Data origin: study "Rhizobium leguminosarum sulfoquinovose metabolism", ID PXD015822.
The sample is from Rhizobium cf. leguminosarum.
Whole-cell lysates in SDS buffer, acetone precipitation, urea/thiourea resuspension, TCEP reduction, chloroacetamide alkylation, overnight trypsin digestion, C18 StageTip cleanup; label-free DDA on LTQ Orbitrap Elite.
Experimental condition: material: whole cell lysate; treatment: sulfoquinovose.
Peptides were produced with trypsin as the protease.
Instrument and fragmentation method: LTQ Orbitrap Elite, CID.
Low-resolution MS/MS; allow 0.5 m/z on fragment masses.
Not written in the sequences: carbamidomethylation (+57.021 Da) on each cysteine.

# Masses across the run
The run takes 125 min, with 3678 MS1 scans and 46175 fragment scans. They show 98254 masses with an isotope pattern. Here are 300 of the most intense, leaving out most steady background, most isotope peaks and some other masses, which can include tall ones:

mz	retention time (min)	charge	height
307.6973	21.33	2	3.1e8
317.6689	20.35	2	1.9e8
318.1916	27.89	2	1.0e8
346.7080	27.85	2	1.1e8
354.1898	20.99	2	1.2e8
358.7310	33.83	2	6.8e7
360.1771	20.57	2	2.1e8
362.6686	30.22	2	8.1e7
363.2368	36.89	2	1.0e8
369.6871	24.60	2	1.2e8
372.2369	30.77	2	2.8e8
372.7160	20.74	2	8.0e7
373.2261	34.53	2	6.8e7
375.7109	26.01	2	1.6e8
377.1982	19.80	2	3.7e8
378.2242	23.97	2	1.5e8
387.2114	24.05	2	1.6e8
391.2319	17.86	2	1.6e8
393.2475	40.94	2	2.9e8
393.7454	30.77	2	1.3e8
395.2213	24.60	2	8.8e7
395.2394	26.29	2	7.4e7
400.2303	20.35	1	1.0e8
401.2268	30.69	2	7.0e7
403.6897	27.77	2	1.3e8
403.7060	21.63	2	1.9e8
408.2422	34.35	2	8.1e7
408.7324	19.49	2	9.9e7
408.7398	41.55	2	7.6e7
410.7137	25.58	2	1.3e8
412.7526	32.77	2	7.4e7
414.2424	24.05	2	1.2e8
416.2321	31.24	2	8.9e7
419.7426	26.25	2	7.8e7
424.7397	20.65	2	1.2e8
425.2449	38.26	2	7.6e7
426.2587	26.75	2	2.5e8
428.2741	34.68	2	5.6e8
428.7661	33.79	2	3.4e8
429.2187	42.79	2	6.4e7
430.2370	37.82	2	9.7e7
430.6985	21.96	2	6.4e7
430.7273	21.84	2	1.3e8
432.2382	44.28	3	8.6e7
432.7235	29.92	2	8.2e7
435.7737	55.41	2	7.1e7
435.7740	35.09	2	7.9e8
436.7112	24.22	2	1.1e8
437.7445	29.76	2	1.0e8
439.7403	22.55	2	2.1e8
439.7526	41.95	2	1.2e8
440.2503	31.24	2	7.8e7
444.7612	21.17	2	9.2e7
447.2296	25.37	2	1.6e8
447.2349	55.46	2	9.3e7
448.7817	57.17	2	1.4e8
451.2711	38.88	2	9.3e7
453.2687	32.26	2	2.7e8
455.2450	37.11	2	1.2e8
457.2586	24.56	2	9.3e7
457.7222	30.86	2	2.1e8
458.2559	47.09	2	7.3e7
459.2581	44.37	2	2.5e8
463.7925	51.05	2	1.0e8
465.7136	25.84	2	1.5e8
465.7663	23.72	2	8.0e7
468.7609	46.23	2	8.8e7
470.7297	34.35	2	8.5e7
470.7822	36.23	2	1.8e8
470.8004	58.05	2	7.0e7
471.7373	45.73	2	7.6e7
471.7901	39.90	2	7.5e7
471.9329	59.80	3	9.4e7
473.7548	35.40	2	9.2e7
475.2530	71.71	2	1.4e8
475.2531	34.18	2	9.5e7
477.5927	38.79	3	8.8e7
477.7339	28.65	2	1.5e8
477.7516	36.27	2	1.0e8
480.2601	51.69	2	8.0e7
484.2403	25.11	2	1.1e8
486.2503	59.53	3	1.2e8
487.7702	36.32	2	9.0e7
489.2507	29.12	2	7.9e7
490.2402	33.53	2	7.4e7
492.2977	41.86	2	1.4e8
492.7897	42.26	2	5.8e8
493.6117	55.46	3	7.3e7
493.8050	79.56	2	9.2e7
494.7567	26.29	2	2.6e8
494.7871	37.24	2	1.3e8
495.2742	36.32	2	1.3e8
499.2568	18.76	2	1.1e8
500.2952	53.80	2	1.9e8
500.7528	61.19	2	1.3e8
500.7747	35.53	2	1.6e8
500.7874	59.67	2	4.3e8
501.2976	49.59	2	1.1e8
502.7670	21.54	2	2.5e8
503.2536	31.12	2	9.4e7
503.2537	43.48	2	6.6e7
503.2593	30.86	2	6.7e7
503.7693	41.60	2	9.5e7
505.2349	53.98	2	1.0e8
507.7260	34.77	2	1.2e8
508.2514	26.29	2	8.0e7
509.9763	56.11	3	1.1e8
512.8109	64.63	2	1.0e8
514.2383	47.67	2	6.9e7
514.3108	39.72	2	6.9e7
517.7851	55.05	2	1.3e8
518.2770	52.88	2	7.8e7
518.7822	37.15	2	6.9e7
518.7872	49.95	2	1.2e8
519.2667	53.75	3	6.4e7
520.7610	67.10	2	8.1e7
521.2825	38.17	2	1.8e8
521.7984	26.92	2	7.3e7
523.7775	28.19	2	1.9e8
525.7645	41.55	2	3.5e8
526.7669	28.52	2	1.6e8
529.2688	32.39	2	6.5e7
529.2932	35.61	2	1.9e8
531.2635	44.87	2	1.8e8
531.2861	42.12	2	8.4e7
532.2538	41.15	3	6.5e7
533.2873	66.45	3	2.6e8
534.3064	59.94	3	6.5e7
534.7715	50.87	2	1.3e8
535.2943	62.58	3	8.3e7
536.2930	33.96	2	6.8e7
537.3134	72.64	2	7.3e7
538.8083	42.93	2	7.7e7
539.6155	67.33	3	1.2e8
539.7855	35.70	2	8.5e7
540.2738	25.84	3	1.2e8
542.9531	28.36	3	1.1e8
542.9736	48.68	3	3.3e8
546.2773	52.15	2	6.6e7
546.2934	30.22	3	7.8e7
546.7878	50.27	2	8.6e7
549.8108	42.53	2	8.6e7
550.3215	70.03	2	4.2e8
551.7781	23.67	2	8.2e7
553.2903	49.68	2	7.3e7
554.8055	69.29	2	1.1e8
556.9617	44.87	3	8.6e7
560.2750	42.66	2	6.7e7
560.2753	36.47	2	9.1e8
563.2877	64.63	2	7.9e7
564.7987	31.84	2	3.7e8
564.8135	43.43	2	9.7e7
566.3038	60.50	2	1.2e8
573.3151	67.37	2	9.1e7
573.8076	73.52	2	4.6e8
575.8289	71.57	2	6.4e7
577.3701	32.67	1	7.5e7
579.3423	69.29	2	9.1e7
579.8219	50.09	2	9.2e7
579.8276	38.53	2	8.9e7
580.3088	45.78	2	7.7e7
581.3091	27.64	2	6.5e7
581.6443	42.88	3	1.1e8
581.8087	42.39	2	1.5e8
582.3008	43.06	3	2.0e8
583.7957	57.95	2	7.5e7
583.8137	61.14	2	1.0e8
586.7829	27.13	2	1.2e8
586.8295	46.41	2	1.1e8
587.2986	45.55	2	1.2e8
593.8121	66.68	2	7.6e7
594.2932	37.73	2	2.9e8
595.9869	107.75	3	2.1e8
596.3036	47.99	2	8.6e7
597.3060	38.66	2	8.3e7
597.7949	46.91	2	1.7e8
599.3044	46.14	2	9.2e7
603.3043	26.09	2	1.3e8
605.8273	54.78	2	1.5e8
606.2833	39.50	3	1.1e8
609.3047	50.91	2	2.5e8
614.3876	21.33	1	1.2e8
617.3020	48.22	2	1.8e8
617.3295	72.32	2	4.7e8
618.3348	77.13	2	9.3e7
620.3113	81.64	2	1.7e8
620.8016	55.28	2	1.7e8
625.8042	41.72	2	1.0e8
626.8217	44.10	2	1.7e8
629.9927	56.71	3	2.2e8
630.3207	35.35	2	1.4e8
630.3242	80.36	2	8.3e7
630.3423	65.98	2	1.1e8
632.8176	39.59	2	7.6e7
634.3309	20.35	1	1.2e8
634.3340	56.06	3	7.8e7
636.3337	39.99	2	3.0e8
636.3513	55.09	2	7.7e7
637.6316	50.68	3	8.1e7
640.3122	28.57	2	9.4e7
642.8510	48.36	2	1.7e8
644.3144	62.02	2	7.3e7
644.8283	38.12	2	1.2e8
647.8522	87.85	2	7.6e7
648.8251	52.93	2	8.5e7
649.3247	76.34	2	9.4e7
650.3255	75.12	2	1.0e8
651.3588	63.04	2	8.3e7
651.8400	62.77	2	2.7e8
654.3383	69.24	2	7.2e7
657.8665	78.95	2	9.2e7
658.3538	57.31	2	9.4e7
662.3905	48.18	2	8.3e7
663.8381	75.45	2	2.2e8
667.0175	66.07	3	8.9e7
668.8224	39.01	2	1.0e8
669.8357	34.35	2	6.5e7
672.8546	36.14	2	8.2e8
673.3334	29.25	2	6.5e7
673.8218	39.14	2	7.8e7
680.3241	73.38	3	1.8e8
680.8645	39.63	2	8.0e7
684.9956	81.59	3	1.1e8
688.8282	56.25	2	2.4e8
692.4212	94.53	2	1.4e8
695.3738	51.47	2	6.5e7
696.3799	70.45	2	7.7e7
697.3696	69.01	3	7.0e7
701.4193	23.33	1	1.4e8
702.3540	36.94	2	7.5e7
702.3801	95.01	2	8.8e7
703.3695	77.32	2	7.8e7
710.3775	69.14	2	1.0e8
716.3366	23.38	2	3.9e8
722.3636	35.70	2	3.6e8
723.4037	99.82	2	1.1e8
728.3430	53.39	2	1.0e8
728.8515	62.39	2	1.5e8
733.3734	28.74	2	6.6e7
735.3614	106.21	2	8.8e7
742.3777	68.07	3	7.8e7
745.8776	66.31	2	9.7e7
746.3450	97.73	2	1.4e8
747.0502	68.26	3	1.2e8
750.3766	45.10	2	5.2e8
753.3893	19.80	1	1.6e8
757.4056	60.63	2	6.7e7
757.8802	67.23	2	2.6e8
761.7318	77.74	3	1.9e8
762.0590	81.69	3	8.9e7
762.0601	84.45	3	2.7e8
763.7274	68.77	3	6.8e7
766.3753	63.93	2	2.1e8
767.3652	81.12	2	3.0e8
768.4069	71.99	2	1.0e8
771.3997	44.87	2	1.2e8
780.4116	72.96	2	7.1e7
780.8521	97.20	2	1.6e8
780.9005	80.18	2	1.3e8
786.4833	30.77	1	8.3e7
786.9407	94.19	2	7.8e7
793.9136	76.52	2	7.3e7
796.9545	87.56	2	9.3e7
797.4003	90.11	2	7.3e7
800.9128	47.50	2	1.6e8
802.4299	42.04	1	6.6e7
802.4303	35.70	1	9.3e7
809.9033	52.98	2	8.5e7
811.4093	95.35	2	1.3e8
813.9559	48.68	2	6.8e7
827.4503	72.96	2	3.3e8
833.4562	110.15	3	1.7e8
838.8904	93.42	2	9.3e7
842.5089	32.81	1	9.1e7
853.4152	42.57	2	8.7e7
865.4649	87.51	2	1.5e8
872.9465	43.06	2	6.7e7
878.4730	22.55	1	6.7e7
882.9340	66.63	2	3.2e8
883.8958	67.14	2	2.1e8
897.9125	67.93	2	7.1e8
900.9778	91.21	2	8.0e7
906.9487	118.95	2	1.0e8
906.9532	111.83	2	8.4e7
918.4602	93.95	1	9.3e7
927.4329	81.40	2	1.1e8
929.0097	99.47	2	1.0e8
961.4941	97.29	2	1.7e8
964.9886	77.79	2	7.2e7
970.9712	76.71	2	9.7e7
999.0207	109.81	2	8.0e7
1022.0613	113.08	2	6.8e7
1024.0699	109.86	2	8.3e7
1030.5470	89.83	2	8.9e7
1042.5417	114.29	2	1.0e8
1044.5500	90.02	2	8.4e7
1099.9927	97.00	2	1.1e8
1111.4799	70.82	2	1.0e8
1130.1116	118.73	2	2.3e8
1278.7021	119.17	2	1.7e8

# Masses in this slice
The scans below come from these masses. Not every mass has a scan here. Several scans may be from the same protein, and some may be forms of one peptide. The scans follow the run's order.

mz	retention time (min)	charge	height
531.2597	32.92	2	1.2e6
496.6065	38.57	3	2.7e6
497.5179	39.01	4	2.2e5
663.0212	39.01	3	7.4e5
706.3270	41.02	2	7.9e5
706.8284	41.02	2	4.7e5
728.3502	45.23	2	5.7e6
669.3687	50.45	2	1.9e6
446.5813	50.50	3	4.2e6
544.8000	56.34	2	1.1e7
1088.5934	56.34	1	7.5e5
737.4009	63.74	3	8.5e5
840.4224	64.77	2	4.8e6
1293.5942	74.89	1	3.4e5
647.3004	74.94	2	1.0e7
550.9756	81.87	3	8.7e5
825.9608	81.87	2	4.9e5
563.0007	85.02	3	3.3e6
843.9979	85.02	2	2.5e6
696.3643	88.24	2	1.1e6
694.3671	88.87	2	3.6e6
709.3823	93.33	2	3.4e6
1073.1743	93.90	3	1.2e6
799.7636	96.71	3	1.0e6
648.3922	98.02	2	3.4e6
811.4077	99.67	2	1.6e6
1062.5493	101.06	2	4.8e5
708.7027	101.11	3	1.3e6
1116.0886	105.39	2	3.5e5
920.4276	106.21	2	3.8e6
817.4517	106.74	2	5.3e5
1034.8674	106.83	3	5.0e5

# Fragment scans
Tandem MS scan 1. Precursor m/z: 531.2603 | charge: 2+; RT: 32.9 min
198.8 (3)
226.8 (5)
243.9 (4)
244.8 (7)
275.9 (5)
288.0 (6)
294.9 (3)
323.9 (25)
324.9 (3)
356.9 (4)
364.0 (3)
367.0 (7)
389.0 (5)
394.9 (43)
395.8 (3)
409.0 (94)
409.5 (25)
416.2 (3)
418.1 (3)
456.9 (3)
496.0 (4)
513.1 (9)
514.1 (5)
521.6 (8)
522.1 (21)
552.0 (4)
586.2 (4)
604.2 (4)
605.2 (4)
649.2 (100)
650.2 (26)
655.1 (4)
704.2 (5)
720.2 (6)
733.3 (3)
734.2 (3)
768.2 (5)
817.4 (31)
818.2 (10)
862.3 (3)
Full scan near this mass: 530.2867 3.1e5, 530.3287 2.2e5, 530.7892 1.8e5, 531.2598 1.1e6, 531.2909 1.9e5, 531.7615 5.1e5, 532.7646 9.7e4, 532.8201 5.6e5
Peak labels: y2 +EK = 275.9, y3 +L = 389.0, y4 +Y = 552.0, y5 +P = 649.2, y6 +A = 720.2, y7 +P = 817.4, y7^2 = 409.0, b2 +ED = 244.8, b2-H2O = 226.8, b3-H2O = 323.9, b4-H2O = 394.9, b6-H2O = 655.1, b7-H2O = 768.2, prec-H2O^2 = 522.1, b4-H2O 13C = 395.8, y5 13C = 650.2, y7 13C = 818.2
Match: EDPAPYLEK, probability 0.95
From: CTP synthase (pyrG, B5ZPZ7, Rhizobium leguminosarum)

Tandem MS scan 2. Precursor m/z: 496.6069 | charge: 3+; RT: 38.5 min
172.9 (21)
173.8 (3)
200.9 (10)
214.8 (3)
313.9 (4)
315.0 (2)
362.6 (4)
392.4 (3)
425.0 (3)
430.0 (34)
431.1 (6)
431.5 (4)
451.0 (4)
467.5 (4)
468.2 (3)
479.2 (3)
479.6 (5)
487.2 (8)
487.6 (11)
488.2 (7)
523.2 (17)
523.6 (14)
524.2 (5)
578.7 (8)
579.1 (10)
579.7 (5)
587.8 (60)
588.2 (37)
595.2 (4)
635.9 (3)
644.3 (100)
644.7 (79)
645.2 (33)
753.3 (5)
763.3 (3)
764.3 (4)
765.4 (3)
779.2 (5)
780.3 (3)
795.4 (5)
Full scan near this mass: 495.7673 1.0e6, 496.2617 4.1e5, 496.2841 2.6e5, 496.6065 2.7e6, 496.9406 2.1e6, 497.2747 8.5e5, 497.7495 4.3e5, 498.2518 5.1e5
Peak labels: y7^2 = 362.6, y8^2 +H = 431.5, y9^2 +L = 487.6, y10^2 +A = 523.2, y11^2 +E = 587.8, y12^2 +I = 644.3, y12^3 = 430.0, b2 +SL = 200.9, y11-H2O^2 = 578.7
Match: SLIEALHHGGIANR, probability 0.99
From: CTP synthase (pyrG, B5ZPZ7, Rhizobium leguminosarum)

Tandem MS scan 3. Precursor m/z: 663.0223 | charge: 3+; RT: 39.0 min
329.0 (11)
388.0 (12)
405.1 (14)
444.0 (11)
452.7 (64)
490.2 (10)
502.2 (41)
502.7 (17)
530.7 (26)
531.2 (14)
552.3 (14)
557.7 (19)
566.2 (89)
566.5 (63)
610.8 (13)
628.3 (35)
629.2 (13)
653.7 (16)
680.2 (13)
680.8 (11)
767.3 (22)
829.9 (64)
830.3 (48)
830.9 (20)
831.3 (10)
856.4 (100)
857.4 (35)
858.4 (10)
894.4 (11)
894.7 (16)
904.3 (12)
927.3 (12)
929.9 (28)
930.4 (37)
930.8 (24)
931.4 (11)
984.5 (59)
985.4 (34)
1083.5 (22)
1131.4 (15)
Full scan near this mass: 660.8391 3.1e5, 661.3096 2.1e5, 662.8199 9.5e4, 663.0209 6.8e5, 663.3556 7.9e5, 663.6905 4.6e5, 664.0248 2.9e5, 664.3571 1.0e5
Peak labels: y5 = 531.2, y6 +P = 628.3, y8 +PM = 856.4, y9 +A = 927.3, y10 +G = 984.5, y11 +V = 1083.5, y12^2 +H = 610.8, y17^2 = 829.9, y18^2 +E = 894.7, y19^2 +A = 930.4, b3 +KAE = 329.0, b8 = 767.3, b9 +H = 904.3, b9^2 = 452.7, b10^2 +V = 502.2, b11^2 +G = 530.7, b12 +A = 1131.4, b12^2 = 566.2, b14^2 +PM = 680.2, b12-NH3^2 or b12-H2O^2 = 557.7, y6 13C = 629.2, y8 13C = 857.4, y10 13C = 985.4
Match: KAEPGNAVHVGAPMPGVISR, probability 0.99
From: Pyruvate carboxylase (pyc, A0A7Y2W4M7, Rhizobium laguerreae)

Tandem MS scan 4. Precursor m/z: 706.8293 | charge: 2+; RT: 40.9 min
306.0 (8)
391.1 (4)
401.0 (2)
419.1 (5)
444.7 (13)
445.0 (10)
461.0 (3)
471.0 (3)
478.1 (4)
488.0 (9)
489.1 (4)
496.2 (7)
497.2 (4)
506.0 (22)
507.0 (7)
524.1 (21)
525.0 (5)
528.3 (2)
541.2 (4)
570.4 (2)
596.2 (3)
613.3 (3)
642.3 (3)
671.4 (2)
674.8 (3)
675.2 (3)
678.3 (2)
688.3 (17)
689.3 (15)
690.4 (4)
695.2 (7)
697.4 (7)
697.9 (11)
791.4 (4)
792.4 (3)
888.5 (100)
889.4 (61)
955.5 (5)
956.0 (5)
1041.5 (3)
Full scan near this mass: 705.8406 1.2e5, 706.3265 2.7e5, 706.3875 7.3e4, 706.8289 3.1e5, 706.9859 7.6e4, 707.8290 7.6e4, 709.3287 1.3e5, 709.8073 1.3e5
Peak labels: y6 = 791.4, y7 +P = 888.5, y7^2 = 444.7, b5 = 524.1, b5-H2O = 506.0, a5 = 496.2, prec-H2O^2 = 697.4, b5-H2O 13C = 507.0, b5 13C = 525.0, y7 13C = 889.4
Match: TSDGYPPYNIER at M+1, probability 0.45
From: Hsp20 family protein (HLI17_08560, A0A7Y2R2U5, Rhizobium laguerreae), if the peptide is right

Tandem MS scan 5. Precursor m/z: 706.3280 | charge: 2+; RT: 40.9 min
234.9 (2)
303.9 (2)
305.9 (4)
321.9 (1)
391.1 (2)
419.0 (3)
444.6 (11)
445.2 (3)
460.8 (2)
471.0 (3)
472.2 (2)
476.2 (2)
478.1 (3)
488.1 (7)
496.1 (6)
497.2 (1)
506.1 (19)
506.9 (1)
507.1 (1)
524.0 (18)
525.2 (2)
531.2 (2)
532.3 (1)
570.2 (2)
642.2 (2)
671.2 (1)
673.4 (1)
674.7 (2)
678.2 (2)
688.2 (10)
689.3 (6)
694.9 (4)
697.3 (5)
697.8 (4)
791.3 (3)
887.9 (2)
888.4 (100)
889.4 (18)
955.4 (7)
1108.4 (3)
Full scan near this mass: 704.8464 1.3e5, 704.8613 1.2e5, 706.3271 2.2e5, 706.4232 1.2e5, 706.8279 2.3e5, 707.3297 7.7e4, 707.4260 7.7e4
Peak labels: y6 = 791.3, y7 +P = 888.4, y7^2 = 444.6, b5 = 524.0, b5-H2O = 506.1, a5 = 496.1, prec-H2O^2 = 697.3, b5-H2O 13C = 506.9, b5 13C = 525.2, y7 13C = 889.4
Match: TSDGYPPYNIER, probability 0.90
From: Hsp20 family protein (HLI17_08560, A0A7Y2R2U5, Rhizobium laguerreae)

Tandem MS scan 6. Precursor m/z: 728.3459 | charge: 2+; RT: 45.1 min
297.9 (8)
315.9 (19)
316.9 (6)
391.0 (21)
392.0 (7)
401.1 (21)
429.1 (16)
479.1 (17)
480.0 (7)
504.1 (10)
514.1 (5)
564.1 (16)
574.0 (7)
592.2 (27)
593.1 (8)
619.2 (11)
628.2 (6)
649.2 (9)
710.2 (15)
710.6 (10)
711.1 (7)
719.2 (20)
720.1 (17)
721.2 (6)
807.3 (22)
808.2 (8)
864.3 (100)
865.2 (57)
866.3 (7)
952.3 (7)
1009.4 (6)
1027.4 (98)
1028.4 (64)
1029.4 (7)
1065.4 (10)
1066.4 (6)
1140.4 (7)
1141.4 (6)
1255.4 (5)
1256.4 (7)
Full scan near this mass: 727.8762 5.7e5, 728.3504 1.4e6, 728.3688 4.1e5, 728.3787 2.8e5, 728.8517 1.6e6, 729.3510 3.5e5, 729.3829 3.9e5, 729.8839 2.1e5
Peak labels: y3 +SER = 391.0, y4 +I = 504.1, y5 +D = 619.2, y7 +ST = 807.3, y8 +G = 864.3, y9 +Y = 1027.4, y9^2 = 514.1, y10 +I = 1140.4, y11 +D = 1255.4, y11^2 = 628.2, b3 +ISD = 315.9, b4 +I = 429.1, b5 +Y = 592.2, b6 +G = 649.2, b9 +STD = 952.3, b10 +I = 1065.4, y9-H2O = 1009.4, b3-H2O = 297.9, b5-H2O = 574.0, a4 = 401.1, a5 = 564.1, prec-H2O^2 = 719.2, y3 13C = 392.0, b5 13C = 593.1, y7 13C = 808.2, y8 13C = 865.2, y9 13C = 1028.4, b10 13C = 1066.4, y10 13C = 1141.4
Match: ISDIYGSTDISER, probability 0.90
From: CTP synthase (pyrG, B5ZPZ7, Rhizobium leguminosarum)

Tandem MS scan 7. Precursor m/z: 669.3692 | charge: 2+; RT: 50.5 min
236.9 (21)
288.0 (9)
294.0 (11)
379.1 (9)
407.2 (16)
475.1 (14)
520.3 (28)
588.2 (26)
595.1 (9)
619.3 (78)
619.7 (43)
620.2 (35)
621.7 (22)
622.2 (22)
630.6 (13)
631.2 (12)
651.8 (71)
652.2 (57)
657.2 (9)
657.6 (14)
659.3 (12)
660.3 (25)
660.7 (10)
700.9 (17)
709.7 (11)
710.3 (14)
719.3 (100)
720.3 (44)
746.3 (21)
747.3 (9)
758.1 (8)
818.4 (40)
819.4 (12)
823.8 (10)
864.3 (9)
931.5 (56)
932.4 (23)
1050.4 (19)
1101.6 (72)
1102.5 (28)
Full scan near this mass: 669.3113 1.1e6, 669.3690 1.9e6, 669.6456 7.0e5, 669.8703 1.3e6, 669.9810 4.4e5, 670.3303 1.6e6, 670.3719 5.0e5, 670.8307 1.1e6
Peak labels: y6 = 622.2, y7 +P = 719.3, y8 +V = 818.4, y9 +L = 931.5, y11 +GI = 1101.6, y12^2 +H = 619.7, b3 +VHG = 294.0, b4 +I = 407.2, b5 +L = 520.3, b6 +V = 619.3, a4 = 379.1, prec-H2O^2 = 660.3, y7 13C = 720.3, y8 13C = 819.4, y9 13C = 932.4, y11 13C = 1102.5
Match: VHGILVPGGFGER, probability 0.99
From: CTP synthase (pyrG, B5ZPZ7, Rhizobium leguminosarum)

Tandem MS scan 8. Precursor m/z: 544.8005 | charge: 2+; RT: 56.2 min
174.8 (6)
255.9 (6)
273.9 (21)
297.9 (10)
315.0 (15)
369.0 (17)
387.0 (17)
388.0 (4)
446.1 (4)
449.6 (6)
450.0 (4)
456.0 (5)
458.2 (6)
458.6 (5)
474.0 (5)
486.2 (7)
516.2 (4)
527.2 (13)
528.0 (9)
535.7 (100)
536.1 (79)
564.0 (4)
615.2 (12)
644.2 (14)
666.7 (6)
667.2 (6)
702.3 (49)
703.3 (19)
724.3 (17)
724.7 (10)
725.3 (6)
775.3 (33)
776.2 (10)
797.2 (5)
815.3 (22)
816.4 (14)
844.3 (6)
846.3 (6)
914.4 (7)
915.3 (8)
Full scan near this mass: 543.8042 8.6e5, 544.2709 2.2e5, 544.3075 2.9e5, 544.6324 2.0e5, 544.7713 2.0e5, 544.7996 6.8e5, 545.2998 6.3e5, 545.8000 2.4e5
Peak labels: y1 +R = 174.8, y4 +VLV = 486.2, y5 +E = 615.2, y6 +S = 702.3, y7 +I = 815.3, y8^2 +T = 458.6, b3 +DGT = 273.9, b4 +I = 387.0, b5 +S = 474.0, b9 = 914.4, y8-H2O^2 = 449.6, b3-H2O = 255.9, b4-H2O = 369.0, b5-H2O = 456.0, a5 = 446.1, prec-H2O^2 = 535.7, b4 13C = 388.0, y6 13C = 703.3, y7 13C = 816.4
Match: DGTISEVLVR, probability 0.99
From: Pyruvate carboxylase (pyc, A0A7Y2W4M7, Rhizobium laguerreae)

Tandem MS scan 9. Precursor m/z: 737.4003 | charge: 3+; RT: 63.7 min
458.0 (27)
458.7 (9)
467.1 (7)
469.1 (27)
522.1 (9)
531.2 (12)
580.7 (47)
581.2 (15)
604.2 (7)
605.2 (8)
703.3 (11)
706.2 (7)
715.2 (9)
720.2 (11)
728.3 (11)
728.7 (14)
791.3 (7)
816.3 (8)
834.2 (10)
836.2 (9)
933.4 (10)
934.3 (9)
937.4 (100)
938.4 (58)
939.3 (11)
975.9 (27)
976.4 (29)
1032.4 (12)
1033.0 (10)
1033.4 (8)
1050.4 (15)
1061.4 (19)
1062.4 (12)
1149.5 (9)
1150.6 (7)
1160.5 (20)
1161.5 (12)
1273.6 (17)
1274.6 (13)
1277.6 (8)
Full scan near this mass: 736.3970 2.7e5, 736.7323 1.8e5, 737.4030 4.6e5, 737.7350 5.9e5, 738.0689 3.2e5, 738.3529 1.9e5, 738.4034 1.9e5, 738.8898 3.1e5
Peak labels: y5 = 604.2, y6 +V = 703.3, y8 +PH = 937.4, y8^2 = 469.1, y9 +I = 1050.4, y10 +V = 1149.5, y11 +Q = 1277.6, b5 = 605.2, b8 +GAT = 834.2, b9 +V = 933.4, b9^2 = 467.1, b10 +Q = 1061.4, b10^2 = 531.2, b11 +V = 1160.5, b11^2 = 580.7, b12 +I = 1273.6, b18^2 = 976.4, b7-H2O = 715.2, b8-H2O = 816.3, b10-H2O^2 = 522.1, b19^2 or y9-H2O = 1032.4, y8 13C = 938.4, b10 13C = 1062.4, y10 13C = 1150.6, b11 13C = 1161.5, b12 13C = 1274.6
Match: RGDYLGATVQVIPHVTNEIK, probability 0.99
From: CTP synthase (pyrG, B5ZPZ7, Rhizobium leguminosarum)

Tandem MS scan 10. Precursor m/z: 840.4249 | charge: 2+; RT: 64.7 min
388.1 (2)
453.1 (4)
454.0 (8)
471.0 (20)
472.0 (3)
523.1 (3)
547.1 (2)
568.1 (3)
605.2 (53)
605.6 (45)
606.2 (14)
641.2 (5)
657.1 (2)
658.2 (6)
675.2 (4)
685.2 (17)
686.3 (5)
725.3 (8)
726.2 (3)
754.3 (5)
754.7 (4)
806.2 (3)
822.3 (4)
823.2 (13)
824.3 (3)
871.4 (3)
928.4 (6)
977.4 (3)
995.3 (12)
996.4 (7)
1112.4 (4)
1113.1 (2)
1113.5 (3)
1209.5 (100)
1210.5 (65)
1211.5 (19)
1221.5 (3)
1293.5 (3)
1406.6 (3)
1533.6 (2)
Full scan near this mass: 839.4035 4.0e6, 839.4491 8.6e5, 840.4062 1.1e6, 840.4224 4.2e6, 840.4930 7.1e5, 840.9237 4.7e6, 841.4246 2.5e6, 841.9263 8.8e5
Peak labels: y3 +LQK = 388.1, y6 +PEA = 685.2, y7 +W = 871.4, y8 +G = 928.4, y10 +PS = 1112.4, y11 +P = 1209.5, y11^2 = 605.2, y14^2 +LGQ = 754.3, b5 = 471.0, b6 +P = 568.1, b10 = 995.3, b12 +PE = 1221.5, b15 +ALQ = 1533.6, b5-H2O = 453.1, b5-NH3 = 454.0, b10-H2O = 977.4, b5 13C = 472.0, y6 13C = 686.3, b10 13C = 996.4, y11 13C = 1210.5
Match: GDLGQPPSGWPEALQK, probability 0.99
From: Pyruvate carboxylase (pyc, A0A7Y2W4M7, Rhizobium laguerreae)

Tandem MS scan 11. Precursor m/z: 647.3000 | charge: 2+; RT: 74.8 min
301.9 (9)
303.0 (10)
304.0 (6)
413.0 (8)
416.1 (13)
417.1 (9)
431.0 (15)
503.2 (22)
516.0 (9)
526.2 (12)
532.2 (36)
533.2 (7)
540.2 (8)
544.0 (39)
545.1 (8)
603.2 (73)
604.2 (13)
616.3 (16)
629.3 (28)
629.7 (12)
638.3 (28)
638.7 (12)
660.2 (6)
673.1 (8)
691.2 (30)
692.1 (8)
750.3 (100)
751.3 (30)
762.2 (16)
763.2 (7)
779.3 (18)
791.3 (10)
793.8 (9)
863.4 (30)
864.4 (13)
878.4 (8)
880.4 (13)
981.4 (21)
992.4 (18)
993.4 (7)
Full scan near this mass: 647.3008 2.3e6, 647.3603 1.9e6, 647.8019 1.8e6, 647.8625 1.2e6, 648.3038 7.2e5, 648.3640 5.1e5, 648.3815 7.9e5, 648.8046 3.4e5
Peak labels: y4 = 532.2, y5 +A = 603.2, y6 +F = 750.3, y7 +L = 863.4, y8 +E = 992.4, b4 = 431.0, b5 +L = 544.0, b6 +F = 691.2, b7 +A = 762.2, b4-H2O = 413.0, b5-H2O = 526.2, b6-H2O = 673.1, prec-H2O^2 = 638.3, y4 13C = 533.2, b5 13C = 545.1, y5 13C = 604.2, b6 13C = 692.1, y6 13C = 751.3, b7 13C = 763.2, y7 13C = 864.4, y8 13C = 993.4
Match: DGEELFADIER, probability 0.99
From: Pyruvate carboxylase (pyc, A0A7Y2W4M7, Rhizobium laguerreae)

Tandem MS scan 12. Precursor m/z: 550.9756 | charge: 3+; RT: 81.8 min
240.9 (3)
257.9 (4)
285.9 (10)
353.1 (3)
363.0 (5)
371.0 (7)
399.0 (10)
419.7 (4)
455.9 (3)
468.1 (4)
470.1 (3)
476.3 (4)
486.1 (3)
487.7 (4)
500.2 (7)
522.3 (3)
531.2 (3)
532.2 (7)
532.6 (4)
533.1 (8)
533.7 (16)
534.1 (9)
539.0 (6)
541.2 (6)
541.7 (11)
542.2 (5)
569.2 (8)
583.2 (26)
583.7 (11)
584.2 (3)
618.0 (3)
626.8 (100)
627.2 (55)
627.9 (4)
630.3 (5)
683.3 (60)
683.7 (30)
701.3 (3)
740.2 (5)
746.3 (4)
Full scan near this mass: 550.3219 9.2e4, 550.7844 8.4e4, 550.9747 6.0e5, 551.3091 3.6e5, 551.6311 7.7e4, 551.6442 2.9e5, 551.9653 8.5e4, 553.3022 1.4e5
Peak labels: y5 = 569.2, y7^2 +IR = 419.7, y8^2 +L = 476.3, y9^2 +D = 533.7, y10^2 +V = 583.2, y11^2 +S = 626.8, y12^2 +L = 683.3, b3 +N[Deamidated]GL = 285.9, b4 +L = 399.0, b5 +S = 486.1, b10^2 = 541.7, a3 = 257.9
Match: N[Deamidated]GLLSVDLIRPEPAR, probability 0.95
From: Hsp20 family protein (HLI17_08560, A0A7Y2R2U5, Rhizobium laguerreae)

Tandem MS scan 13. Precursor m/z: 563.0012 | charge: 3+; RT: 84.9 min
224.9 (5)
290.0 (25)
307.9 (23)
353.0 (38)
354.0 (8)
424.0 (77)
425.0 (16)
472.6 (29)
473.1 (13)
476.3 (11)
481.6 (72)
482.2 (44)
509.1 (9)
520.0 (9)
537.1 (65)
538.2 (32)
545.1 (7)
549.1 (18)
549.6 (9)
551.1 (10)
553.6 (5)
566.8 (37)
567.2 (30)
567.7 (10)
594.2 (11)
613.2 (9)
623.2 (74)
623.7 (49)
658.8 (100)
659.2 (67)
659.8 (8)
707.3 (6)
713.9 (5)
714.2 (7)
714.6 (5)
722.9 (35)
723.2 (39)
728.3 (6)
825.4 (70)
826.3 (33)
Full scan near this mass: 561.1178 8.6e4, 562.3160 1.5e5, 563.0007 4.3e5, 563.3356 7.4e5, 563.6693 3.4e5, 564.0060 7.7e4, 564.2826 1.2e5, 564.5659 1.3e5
Peak labels: y6 = 728.3, y7 +P = 825.4, y8^2 +H = 481.6, y10^2 +GI = 566.8, y11^2 +L = 623.2, y12^2 +A = 658.8, y13^2 +Q = 723.2, y14^3 +L = 520.0, y13-H2O^2 = 713.9, b11^2 or b6-H2O = 594.2, y7 13C = 826.3
Match: ELQALGIHPDILLVR, probability 0.99
From: CTP synthase (pyrG, B5ZPZ7, Rhizobium leguminosarum)

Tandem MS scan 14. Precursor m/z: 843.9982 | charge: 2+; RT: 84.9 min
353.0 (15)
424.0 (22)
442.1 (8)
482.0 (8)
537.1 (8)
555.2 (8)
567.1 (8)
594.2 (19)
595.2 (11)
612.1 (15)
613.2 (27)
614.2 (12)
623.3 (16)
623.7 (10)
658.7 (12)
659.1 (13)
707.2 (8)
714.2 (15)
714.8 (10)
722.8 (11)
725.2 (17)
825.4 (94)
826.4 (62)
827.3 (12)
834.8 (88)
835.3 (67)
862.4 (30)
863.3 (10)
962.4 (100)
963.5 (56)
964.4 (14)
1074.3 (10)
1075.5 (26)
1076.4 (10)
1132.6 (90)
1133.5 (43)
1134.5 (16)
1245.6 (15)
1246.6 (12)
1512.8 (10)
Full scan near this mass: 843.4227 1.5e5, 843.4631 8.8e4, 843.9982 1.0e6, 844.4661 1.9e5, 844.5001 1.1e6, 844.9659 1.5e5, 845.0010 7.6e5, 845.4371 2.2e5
Same neutral mass as scan 13, at another charge and at about the same time. Shared peaks include that scan's y7, y10^2, y11^2, y12^2 and y13^2.
Peak labels: y5 = 613.2, y7 +PD = 825.4, y8 +H = 962.4, y9 +I = 1075.5, y10 +G = 1132.6, y10^2 = 567.1, y11 +L = 1245.6, y11^2 = 623.3, y12^2 +A = 659.1, y13^2 +Q = 722.8, b4 = 442.1, b5 +L = 555.2, b6 +G = 612.1, b7 +I = 725.2, b8 +H = 862.4, b10 +PD = 1074.3, b14 = 1512.8, b3-H2O = 353.0, b4-H2O = 424.0, b5-H2O = 537.1, b6-H2O = 594.2, b7-H2O or b13^2 = 707.2, prec-H2O^2 = 834.8, y5 13C = 614.2, y7 13C = 826.4, b8 13C = 863.3, y8 13C = 963.5, y9 13C = 1076.4, y10 13C = 1133.5, y11 13C = 1246.6
Match: ELQALGIHPDILLVR, probability 0.99
From: CTP synthase (pyrG, B5ZPZ7, Rhizobium leguminosarum)

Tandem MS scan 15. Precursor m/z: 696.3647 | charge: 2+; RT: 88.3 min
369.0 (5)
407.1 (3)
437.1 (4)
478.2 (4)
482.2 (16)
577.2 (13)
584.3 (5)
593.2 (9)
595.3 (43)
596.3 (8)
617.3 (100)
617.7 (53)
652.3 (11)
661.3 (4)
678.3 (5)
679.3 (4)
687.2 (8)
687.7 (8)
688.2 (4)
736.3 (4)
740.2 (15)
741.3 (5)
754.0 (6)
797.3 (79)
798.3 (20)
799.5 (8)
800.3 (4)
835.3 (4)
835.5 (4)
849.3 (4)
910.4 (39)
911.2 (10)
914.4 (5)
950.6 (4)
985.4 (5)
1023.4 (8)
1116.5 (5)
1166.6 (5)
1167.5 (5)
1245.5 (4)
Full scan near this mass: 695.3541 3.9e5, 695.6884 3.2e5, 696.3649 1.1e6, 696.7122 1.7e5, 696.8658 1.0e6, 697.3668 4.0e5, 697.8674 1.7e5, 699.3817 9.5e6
Peak labels: y3 +MEK = 407.1, y4 +A = 478.2, y5 +D = 593.2, y6 +F = 740.2, y7 +G = 797.3, y8 +L = 910.4, y9 +L = 1023.4, y11^2 +PL = 617.3, b4 = 369.0, b5 +L = 482.2, b6 +L = 595.3, b7 +G = 652.3, b9 +FD = 914.4, b10 +A = 985.4, b11 +M = 1116.5, b12 +E = 1245.5, b6-H2O = 577.2, prec-H2O^2 = 687.2, b6 13C = 596.3, y6 13C = 741.3, y7 13C = 798.3, y8 13C = 911.2
Match: ASPLLLGFDAMEK, probability 0.99
From: Hsp20 family protein (HLI17_08560, A0A7Y2R2U5, Rhizobium laguerreae)

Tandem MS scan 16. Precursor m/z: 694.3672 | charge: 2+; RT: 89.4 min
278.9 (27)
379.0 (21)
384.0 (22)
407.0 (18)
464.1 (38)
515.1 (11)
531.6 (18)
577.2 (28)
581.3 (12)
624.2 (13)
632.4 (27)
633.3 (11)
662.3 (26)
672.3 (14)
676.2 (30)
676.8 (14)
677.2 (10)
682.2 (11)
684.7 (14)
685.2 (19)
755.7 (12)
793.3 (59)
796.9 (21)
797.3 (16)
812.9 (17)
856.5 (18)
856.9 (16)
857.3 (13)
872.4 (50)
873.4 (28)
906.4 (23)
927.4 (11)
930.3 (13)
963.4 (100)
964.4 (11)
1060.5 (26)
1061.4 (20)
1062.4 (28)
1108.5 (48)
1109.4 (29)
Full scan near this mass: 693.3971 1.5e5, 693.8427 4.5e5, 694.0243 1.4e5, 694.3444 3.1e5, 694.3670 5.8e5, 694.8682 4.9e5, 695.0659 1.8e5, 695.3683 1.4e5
Peak labels: y5 = 662.3, y6 +M = 793.3, y7 +L = 906.4, y8 +G = 963.4, y9 +V = 1062.4, y9^2 = 531.6, y10^2 +V = 581.3, b5-H2O = 464.1, b6-H2O = 577.2, prec-H2O^2 = 685.2, y8 13C = 964.4
Match: EPVVGLMTEWVK, probability 0.95
From: CTP synthase (pyrG, B5ZPZ7, Rhizobium leguminosarum)

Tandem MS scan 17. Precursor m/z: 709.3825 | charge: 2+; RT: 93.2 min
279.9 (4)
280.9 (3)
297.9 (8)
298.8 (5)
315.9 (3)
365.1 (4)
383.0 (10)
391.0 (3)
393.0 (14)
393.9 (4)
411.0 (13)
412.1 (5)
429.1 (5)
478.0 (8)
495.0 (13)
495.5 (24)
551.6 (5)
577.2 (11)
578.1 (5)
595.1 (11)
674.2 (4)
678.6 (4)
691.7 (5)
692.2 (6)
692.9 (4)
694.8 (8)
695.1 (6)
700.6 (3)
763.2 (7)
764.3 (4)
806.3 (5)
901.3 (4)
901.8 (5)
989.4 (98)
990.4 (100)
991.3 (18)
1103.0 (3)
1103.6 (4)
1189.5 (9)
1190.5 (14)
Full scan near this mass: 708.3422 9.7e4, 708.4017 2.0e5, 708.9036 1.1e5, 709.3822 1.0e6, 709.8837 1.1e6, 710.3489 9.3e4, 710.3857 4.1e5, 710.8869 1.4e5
Peak labels: y3 +MLK = 391.0, y4 +S = 478.0, y5 +V = 577.2, y7 +SV = 763.2, y9 +PE = 989.4, y9^2 = 495.5, y10^2 +L = 551.6, y11 +S = 1189.5, y11^2 = 595.1, b3 +EVS = 315.9, b4 +L = 429.1, b3-H2O = 297.9, b4-H2O = 411.0, y5 13C = 578.1, y7 13C = 764.3
Match: EVSLPESVVSMLK, probability 0.99
From: Pyruvate carboxylase (pyc, A0A7Y2W4M7, Rhizobium laguerreae)

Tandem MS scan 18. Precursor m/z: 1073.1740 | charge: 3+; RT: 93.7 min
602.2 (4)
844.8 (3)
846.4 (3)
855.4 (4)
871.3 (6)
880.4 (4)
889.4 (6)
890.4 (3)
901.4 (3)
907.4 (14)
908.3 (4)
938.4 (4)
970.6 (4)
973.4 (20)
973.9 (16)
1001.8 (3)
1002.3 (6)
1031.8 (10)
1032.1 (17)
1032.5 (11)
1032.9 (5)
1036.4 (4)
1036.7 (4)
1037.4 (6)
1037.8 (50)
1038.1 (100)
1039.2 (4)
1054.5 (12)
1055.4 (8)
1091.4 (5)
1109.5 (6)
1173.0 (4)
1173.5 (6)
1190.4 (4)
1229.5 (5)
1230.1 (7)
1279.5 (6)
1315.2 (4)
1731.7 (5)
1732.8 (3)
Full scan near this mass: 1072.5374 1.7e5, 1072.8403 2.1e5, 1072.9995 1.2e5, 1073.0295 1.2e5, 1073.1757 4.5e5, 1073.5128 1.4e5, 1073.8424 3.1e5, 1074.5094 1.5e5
Peak labels: no ion series assigned
Match: unassigned

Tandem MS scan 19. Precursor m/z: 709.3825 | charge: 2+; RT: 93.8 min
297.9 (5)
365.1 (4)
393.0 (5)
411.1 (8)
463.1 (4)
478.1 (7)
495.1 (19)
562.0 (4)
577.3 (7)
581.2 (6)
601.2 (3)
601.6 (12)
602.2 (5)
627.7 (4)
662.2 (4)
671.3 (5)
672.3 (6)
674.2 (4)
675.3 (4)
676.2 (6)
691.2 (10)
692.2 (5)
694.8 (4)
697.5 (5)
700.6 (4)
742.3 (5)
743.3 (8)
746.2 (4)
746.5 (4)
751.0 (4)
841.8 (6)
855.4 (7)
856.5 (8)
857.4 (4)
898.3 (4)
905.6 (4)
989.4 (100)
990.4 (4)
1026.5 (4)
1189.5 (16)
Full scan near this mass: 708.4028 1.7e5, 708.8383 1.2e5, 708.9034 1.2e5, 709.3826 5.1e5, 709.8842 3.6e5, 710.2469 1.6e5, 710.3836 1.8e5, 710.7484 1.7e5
Same precursor as scan 17. Shared peaks include scan 17's y4, y5, y9, y9^2 and y11.
Peak labels: y4 = 478.1, y5 +V = 577.3, y6 +V = 676.2, y9 +PES = 989.4, y9^2 = 495.1, y11 +SL = 1189.5, b7 = 742.3, y7-NH3 = 746.5, b3-H2O = 297.9, b4-H2O = 411.1, y9 13C = 990.4
Match: EVSLPESVVSMLK, probability 0.90
From: Pyruvate carboxylase (pyc, A0A7Y2W4M7, Rhizobium laguerreae)

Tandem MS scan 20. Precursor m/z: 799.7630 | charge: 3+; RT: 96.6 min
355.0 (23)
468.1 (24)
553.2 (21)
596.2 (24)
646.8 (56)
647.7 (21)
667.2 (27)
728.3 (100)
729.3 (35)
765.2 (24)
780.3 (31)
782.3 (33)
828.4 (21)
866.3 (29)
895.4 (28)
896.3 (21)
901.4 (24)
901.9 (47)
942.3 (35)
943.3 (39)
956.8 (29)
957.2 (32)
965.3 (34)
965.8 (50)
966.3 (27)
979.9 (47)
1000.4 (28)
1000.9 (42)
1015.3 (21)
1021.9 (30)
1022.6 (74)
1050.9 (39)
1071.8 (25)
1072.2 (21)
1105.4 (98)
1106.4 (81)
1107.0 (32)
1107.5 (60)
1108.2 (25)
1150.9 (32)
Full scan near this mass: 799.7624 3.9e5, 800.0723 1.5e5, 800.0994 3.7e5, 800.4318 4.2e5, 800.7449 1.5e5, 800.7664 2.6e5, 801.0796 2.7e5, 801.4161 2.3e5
Peak labels: y6 = 728.3, y8 +DV = 942.3, y9 +Y = 1105.4, y9^2 = 553.2, y15^2 = 866.3, y16^2 +A = 901.9, y17^2 +Q = 965.8, y18^2 +I = 1021.9, y19^2 +V = 1071.8, y20^2 +A = 1107.0, y21^2 +S = 1150.9, b4 = 355.0, b5 +I = 468.1, b6 +Q = 596.2, b7 +A = 667.2, b8 +L = 780.3, b9 +D = 895.4, b13^2 = 646.8, y17-NH3^2 or y17-H2O^2 = 956.8, y6 13C = 729.3, y9 13C = 1106.4
Match: PSAVIQALDVANIYDVPIAYHK, probability 0.99
From: CTP synthase (pyrG, B5ZPZ7, Rhizobium leguminosarum)

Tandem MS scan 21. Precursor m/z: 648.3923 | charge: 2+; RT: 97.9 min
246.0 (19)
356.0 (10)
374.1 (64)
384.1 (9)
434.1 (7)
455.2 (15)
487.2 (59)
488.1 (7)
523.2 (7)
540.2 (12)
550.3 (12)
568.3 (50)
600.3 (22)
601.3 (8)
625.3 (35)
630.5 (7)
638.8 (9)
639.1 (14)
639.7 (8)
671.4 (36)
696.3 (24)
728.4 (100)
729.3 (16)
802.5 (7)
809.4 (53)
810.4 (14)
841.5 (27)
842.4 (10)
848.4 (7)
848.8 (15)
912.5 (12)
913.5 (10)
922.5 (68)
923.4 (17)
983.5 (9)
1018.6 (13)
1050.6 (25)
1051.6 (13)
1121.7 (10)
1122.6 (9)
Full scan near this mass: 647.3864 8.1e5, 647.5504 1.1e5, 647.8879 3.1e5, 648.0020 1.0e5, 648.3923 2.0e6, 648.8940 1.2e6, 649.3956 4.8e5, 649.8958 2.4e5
Peak labels: y2 +AR = 246.0, y3 +Q = 374.1, y4 +L = 487.2, y5 +L = 600.3, y6 +A = 671.4, y7 +G = 728.4, y8 +L = 841.5, y9 +A = 912.5, y10 +A = 983.5, b5 = 384.1, b6 +A = 455.2, b7 +L = 568.3, b8 +G = 625.3, b9 +A = 696.3, b10 +L = 809.4, b11 +L = 922.5, b12 +Q = 1050.6, b13 +A = 1121.7, b7-H2O = 550.3, prec-H2O^2 = 639.1, y4 13C = 488.1, y5 13C = 601.3, y7 13C = 729.3, b10 13C = 810.4, y8 13C = 842.4, b11 13C = 923.4, b12 13C = 1051.6
Match: GIAAAALGALLQAR, probability 0.99
From: CTP synthase (pyrG, B5ZPZ7, Rhizobium leguminosarum)

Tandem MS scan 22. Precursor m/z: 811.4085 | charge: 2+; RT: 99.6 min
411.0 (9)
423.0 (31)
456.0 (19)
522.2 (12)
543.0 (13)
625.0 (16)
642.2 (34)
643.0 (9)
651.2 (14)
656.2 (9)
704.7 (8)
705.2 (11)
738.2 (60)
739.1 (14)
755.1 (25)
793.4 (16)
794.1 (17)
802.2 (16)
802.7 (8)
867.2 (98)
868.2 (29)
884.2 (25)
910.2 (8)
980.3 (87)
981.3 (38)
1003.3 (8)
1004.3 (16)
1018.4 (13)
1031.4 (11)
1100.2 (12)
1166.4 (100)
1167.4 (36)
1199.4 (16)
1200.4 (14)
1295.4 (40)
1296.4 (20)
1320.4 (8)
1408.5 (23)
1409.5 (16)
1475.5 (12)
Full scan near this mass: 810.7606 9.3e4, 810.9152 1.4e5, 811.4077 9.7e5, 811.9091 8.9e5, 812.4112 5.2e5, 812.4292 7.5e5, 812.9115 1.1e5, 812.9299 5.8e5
Peak labels: y3 +FEK = 423.0, y4 +V = 522.2, y5 +E = 651.2, y6 +S = 738.2, y7 +E = 867.2, y8 +I = 980.3, y9 +W = 1166.4, y10 +E = 1295.4, y11 +L = 1408.5, y11^2 = 705.2, b4 = 456.0, b5 +W = 642.2, b6 +I = 755.1, b7 +E = 884.2, b9 +SE = 1100.2, b10 +V = 1199.4, b12 +FE = 1475.5, b5-NH3 = 625.0, prec-H2O^2 = 802.2, b5 13C = 643.0, y6 13C = 739.1, y7 13C = 868.2, y8 13C = 981.3, y9 13C = 1167.4, b10 13C = 1200.4, y10 13C = 1296.4, y11 13C = 1409.5
Match: VNLEWIESEVFEK, probability 0.99
From: a variant or close relative of CTP synthase (pyrG, B5ZPZ7, Rhizobium leguminosarum)

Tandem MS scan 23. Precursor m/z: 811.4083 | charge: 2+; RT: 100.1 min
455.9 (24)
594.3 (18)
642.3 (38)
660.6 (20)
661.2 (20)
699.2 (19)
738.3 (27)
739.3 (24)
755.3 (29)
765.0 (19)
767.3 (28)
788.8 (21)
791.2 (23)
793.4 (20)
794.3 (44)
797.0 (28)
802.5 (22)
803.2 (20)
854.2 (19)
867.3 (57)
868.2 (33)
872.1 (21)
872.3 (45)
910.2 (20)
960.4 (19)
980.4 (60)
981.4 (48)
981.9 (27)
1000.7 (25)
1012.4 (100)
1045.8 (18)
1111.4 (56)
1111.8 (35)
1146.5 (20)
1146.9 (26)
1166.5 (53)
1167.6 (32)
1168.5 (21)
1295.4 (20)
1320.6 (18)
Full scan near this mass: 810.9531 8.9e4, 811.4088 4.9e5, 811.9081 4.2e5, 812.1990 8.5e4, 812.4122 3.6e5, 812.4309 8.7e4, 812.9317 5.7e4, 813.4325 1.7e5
Same precursor as scan 22. Recurring here: scan 22's b5, b6, y6, y7, y8 and y9.
Peak labels: y6 = 738.3, y7 +E = 867.3, y8 +I = 980.4, y9 +W = 1166.5, b5 = 642.3, b6 +I = 755.3, prec-H2O^2 = 802.5, y7 13C = 868.2, y8 13C = 981.4, y9 13C = 1167.6
Match: VNLEWIESEVFEK, probability 0.90
From: a variant or close relative of CTP synthase (pyrG, B5ZPZ7, Rhizobium leguminosarum)

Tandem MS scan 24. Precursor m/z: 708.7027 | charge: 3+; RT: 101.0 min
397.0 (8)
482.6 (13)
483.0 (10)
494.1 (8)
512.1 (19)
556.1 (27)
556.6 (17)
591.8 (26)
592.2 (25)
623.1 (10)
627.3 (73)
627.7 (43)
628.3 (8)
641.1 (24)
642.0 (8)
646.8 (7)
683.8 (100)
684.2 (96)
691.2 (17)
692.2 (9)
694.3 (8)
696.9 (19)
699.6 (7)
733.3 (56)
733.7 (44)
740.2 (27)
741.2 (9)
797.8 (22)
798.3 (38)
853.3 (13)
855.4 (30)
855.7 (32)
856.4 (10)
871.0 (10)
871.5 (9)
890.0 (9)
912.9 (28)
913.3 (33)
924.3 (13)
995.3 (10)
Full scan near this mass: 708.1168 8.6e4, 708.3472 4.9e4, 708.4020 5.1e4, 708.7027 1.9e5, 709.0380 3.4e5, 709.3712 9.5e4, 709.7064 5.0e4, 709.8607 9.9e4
Peak labels: y9^2 = 483.0, y10^2 +F = 556.6, y11^2 +A = 591.8, y12^2 +A = 627.3, y13^2 +L = 683.8, y14^2 +V = 733.3, y15^2 +E = 798.3, y16^2 +D = 855.7, y17^2 +D = 913.3, y18^3 +L = 646.8, b8 = 871.5
Match: EGLDDEVLAAFGIEPAPKPR, probability 0.90
From: CTP synthase (pyrG, B5ZPZ7, Rhizobium leguminosarum)

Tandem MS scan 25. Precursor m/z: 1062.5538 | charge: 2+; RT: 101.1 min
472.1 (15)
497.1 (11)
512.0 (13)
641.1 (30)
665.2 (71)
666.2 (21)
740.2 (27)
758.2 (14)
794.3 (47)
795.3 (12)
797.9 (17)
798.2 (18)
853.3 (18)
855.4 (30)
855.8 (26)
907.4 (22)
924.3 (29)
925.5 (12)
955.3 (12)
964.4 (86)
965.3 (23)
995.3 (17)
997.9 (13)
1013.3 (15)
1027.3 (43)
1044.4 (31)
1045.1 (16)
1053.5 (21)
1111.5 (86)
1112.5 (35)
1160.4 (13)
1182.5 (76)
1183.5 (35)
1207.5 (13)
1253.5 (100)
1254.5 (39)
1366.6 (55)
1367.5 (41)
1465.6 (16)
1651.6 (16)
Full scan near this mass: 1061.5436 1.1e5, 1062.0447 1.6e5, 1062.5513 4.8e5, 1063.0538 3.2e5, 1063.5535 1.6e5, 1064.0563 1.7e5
Peak labels: y4 = 497.1, y6 +PA = 665.2, y7 +E = 794.3, y8 +I = 907.4, y9 +G = 964.4, y10 +F = 1111.5, y11 +A = 1182.5, y12 +A = 1253.5, y13 +L = 1366.6, y14 +V = 1465.6, y15^2 +E = 797.9, y16^2 +D = 855.4, y19^2 +GLD = 997.9, b7 = 758.2, b10 +LAA = 1013.3, b11 +F = 1160.4, b5-H2O = 512.0, b6-H2O = 641.1, b7-H2O = 740.2, b8-H2O = 853.3, b9-H2O = 924.3, b10-H2O = 995.3, prec-H2O^2 = 1053.5, y6 13C = 666.2, y7 13C = 795.3, b9-H2O 13C = 925.5, y9 13C = 965.3, y10 13C = 1112.5, y11 13C = 1183.5, y12 13C = 1254.5, y13 13C = 1367.5
Match: EGLDDEVLAAFGIEPAPKPR, probability 0.99
From: CTP synthase (pyrG, B5ZPZ7, Rhizobium leguminosarum)

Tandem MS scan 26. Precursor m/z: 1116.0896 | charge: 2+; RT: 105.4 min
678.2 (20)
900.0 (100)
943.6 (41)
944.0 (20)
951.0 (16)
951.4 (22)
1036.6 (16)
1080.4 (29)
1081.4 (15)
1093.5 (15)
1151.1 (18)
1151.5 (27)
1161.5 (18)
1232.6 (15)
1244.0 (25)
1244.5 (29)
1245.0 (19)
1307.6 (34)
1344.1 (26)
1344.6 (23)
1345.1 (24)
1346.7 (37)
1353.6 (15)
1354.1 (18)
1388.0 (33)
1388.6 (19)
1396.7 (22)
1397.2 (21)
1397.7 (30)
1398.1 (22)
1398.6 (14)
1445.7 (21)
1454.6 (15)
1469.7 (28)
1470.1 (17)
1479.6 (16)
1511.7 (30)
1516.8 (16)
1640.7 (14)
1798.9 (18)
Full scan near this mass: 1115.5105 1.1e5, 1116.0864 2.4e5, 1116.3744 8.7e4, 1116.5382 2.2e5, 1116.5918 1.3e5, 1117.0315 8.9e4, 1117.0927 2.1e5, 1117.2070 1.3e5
Peak labels: y6 = 678.2, y11 = 1161.5, y12 +A = 1232.6, y13 +N = 1346.7, y14 +V = 1445.7, y15 +A = 1516.8, y18 +PGQ = 1798.9, y18^2 = 900.0, y19^2 +S = 943.6, b15 = 1454.6, b17 +VS = 1640.7
Match: VFVSPGQAVNAGDVLVSIEAMK, probability 0.90
From: Pyruvate carboxylase (pyc, A0A7Y2W4M7, Rhizobium laguerreae)

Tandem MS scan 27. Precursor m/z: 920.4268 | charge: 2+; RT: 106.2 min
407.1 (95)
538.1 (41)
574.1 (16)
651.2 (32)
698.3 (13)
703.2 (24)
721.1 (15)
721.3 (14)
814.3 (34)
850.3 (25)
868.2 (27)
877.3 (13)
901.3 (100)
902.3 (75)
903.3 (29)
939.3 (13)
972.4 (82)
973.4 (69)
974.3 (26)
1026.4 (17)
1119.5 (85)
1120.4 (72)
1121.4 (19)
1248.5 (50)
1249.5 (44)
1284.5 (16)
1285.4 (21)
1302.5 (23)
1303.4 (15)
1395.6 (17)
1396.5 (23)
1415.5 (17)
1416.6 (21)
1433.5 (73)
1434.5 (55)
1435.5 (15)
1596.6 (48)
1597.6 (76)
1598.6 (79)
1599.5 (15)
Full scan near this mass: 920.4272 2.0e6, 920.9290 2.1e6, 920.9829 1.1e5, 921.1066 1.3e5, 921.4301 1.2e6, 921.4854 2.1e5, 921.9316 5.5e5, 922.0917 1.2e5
Peak labels: y3 +YPK = 407.1, y4 +M = 538.1, y5 +L = 651.2, y6 +Y = 814.3, y7 +S = 901.3, y8 +A = 972.4, y9 +F = 1119.5, y10 +E = 1248.5, y11 +F = 1395.6, y11^2 = 698.3, y13 +SD = 1597.6, b6 = 721.1, b7 +F = 868.2, b8 +A = 939.3, b9 +S = 1026.4, b11 +YL = 1302.5, b12 +M = 1433.5, b13 +Y = 1596.6, b5-H2O = 574.1, b6-H2O = 703.2, b7-H2O = 850.3, b11-H2O = 1284.5, b12-H2O = 1415.5, y9 13C = 1120.4, y10 13C = 1249.5, b11 13C = 1303.4, b12 13C = 1434.5, y13 13C = 1598.6
Match: EISDFEFASYLMYPK, probability 0.99
From: Pyruvate carboxylase (pyc, A0A7Y2W4M7, Rhizobium laguerreae)

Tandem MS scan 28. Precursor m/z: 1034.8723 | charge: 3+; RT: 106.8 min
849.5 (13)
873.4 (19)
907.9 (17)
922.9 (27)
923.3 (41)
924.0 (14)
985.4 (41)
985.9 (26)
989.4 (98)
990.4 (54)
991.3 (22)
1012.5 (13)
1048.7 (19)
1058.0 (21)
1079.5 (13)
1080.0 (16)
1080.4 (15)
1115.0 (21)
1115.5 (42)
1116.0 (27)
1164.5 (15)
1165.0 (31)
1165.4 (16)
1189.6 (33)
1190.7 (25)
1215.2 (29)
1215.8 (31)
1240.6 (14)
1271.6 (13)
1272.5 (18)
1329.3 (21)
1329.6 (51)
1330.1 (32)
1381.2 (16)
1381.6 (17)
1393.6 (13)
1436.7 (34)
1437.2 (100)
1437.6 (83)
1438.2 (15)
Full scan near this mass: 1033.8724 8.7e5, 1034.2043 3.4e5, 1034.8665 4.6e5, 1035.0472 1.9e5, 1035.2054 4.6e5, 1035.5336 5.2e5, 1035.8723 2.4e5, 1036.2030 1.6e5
Relative to scan 17, this peptide measures about 1684.84 Da heavier. Shared peaks include that scan's y9 and y11. Moved by the same mass, divided by the ion's charge: that scan's y10^2 to 1393.6 (y26^2 here), y11^2 to 1437.2 (y27^2 here).
Peak labels: y9 = 989.4, y11 +SL = 1189.6, y17^2 = 923.3, y20^2 +DVV = 1080.0, y21^2 +A = 1115.5, y22^2 +V = 1165.0, y23^2 +T = 1215.2, y25^2 +DL = 1329.6, y26^2 +Q = 1393.6, y27^2 +S = 1437.2, b17^2 = 907.9, b20^2 +VSL = 1058.0, b12-H2O = 1240.6, b20-H2O^2 = 1048.7, y24^2 or y12-NH3 = 1271.6, y9 13C = 990.4, y11 13C = 1190.7
Match: MVSQDLTVADVVSPDKEVSLPESVVSMLK, probability 0.90
From: Pyruvate carboxylase (pyc, A0A7Y2W4M7, Rhizobium laguerreae)

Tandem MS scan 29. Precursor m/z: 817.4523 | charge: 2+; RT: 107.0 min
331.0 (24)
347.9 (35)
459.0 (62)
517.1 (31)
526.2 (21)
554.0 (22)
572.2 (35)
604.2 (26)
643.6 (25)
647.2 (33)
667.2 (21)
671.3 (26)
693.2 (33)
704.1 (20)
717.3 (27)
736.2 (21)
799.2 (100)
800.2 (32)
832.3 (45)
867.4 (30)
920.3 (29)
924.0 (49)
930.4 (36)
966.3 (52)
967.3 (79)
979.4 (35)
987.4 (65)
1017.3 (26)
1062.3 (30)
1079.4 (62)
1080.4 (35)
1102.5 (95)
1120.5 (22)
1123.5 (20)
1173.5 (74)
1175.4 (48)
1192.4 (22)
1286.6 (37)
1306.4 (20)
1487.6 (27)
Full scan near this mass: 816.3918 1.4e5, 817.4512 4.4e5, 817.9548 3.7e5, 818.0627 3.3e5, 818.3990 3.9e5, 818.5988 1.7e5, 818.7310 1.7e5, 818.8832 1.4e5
Peak labels: y3 +ALK = 331.0, y5 +GA = 459.0, y6 +L = 572.2, y7 +V = 671.3, y8 +Q = 799.2, y9 +M = 930.4, y10 +G = 987.4, y11 +D = 1102.5, y12 +A = 1173.5, y13 +L = 1286.6, y13^2 = 643.6, y14^2 +V = 693.2, b3 +TFV = 347.9, b6 +LAD = 647.2, b7 +G = 704.1, b10 +MQV = 1062.3, b11 +L = 1175.4, b15 = 1487.6, y8 13C = 800.2
Match: TFVLADGMQVLGAALK, probability 0.99
From: Hsp20 family protein (HLI17_08560, A0A7Y2R2U5, Rhizobium laguerreae)

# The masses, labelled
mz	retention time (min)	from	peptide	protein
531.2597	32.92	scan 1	EDPAPYLEK	pyrG
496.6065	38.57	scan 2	SLIEALHHGGIANR	pyrG
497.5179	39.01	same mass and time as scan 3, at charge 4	KAEPGNAVHVGAPMPGVISR	pyc
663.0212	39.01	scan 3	KAEPGNAVHVGAPMPGVISR	pyc
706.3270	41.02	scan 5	TSDGYPPYNIER	Hsp20 family protein (A0A7Y2R2U5)
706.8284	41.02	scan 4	TSDGYPPYNIER at M+1 (only a guess)	Hsp20 family protein (A0A7Y2R2U5), if the peptide is right
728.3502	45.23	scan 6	ISDIYGSTDISER	pyrG
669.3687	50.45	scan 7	VHGILVPGGFGER	pyrG
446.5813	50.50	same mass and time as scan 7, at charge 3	VHGILVPGGFGER	pyrG
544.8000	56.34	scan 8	DGTISEVLVR	pyc
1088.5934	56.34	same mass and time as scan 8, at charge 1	DGTISEVLVR	pyc
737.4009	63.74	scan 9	RGDYLGATVQVIPHVTNEIK	pyrG
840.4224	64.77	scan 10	GDLGQPPSGWPEALQK	pyc
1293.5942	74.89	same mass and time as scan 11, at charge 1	DGEELFADIER	pyc
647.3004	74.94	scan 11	DGEELFADIER	pyc
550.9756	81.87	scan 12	N[Deamidated]GLLSVDLIRPEPAR	Hsp20 family protein (A0A7Y2R2U5)
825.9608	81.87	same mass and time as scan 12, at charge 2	N[Deamidated]GLLSVDLIRPEPAR	Hsp20 family protein (A0A7Y2R2U5)
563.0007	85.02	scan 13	ELQALGIHPDILLVR	pyrG
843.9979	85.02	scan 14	ELQALGIHPDILLVR	pyrG
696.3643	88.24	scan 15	ASPLLLGFDAMEK	Hsp20 family protein (A0A7Y2R2U5)
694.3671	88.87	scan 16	EPVVGLMTEWVK	pyrG
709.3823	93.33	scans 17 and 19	EVSLPESVVSMLK	pyc
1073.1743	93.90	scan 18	unassigned	-
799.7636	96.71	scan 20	PSAVIQALDVANIYDVPIAYHK	pyrG
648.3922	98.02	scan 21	GIAAAALGALLQAR	pyrG
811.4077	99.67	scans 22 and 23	VNLEWIESEVFEK	a variant or close relative of pyrG
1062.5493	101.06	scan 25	EGLDDEVLAAFGIEPAPKPR	pyrG
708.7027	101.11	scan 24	EGLDDEVLAAFGIEPAPKPR	pyrG
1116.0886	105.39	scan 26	VFVSPGQAVNAGDVLVSIEAMK	pyc
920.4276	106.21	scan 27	EISDFEFASYLMYPK	pyc
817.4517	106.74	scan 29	TFVLADGMQVLGAALK	Hsp20 family protein (A0A7Y2R2U5)
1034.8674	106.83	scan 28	MVSQDLTVADVVSPDKEVSLPESVVSMLK	pyc

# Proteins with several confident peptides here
- Scans 1, 2, 6, 7, 9, 13, 14, 16, 20, 21, 22, 23, 24 and 25: 11 peptides of CTP synthase (pyrG, B5ZPZ7, Rhizobium leguminosarum) or of its close relatives.
- Scans 3, 8, 10, 11, 17, 19, 26, 27 and 28: 8 peptides of Pyruvate carboxylase (pyc, A0A7Y2W4M7, Rhizobium laguerreae). These scans cover residues 895-939, 975-989, 1018-1028, 1078-1119 and 1129-1138 of its 1154 residues.
- Scans 5, 12, 15 and 29: 4 peptides of Hsp20 family protein (HLI17_08560, A0A7Y2R2U5, Rhizobium laguerreae). These scans cover residues 8-20, 28-39 and 100-130 of its 141 residues. Scan 4 may belong here too.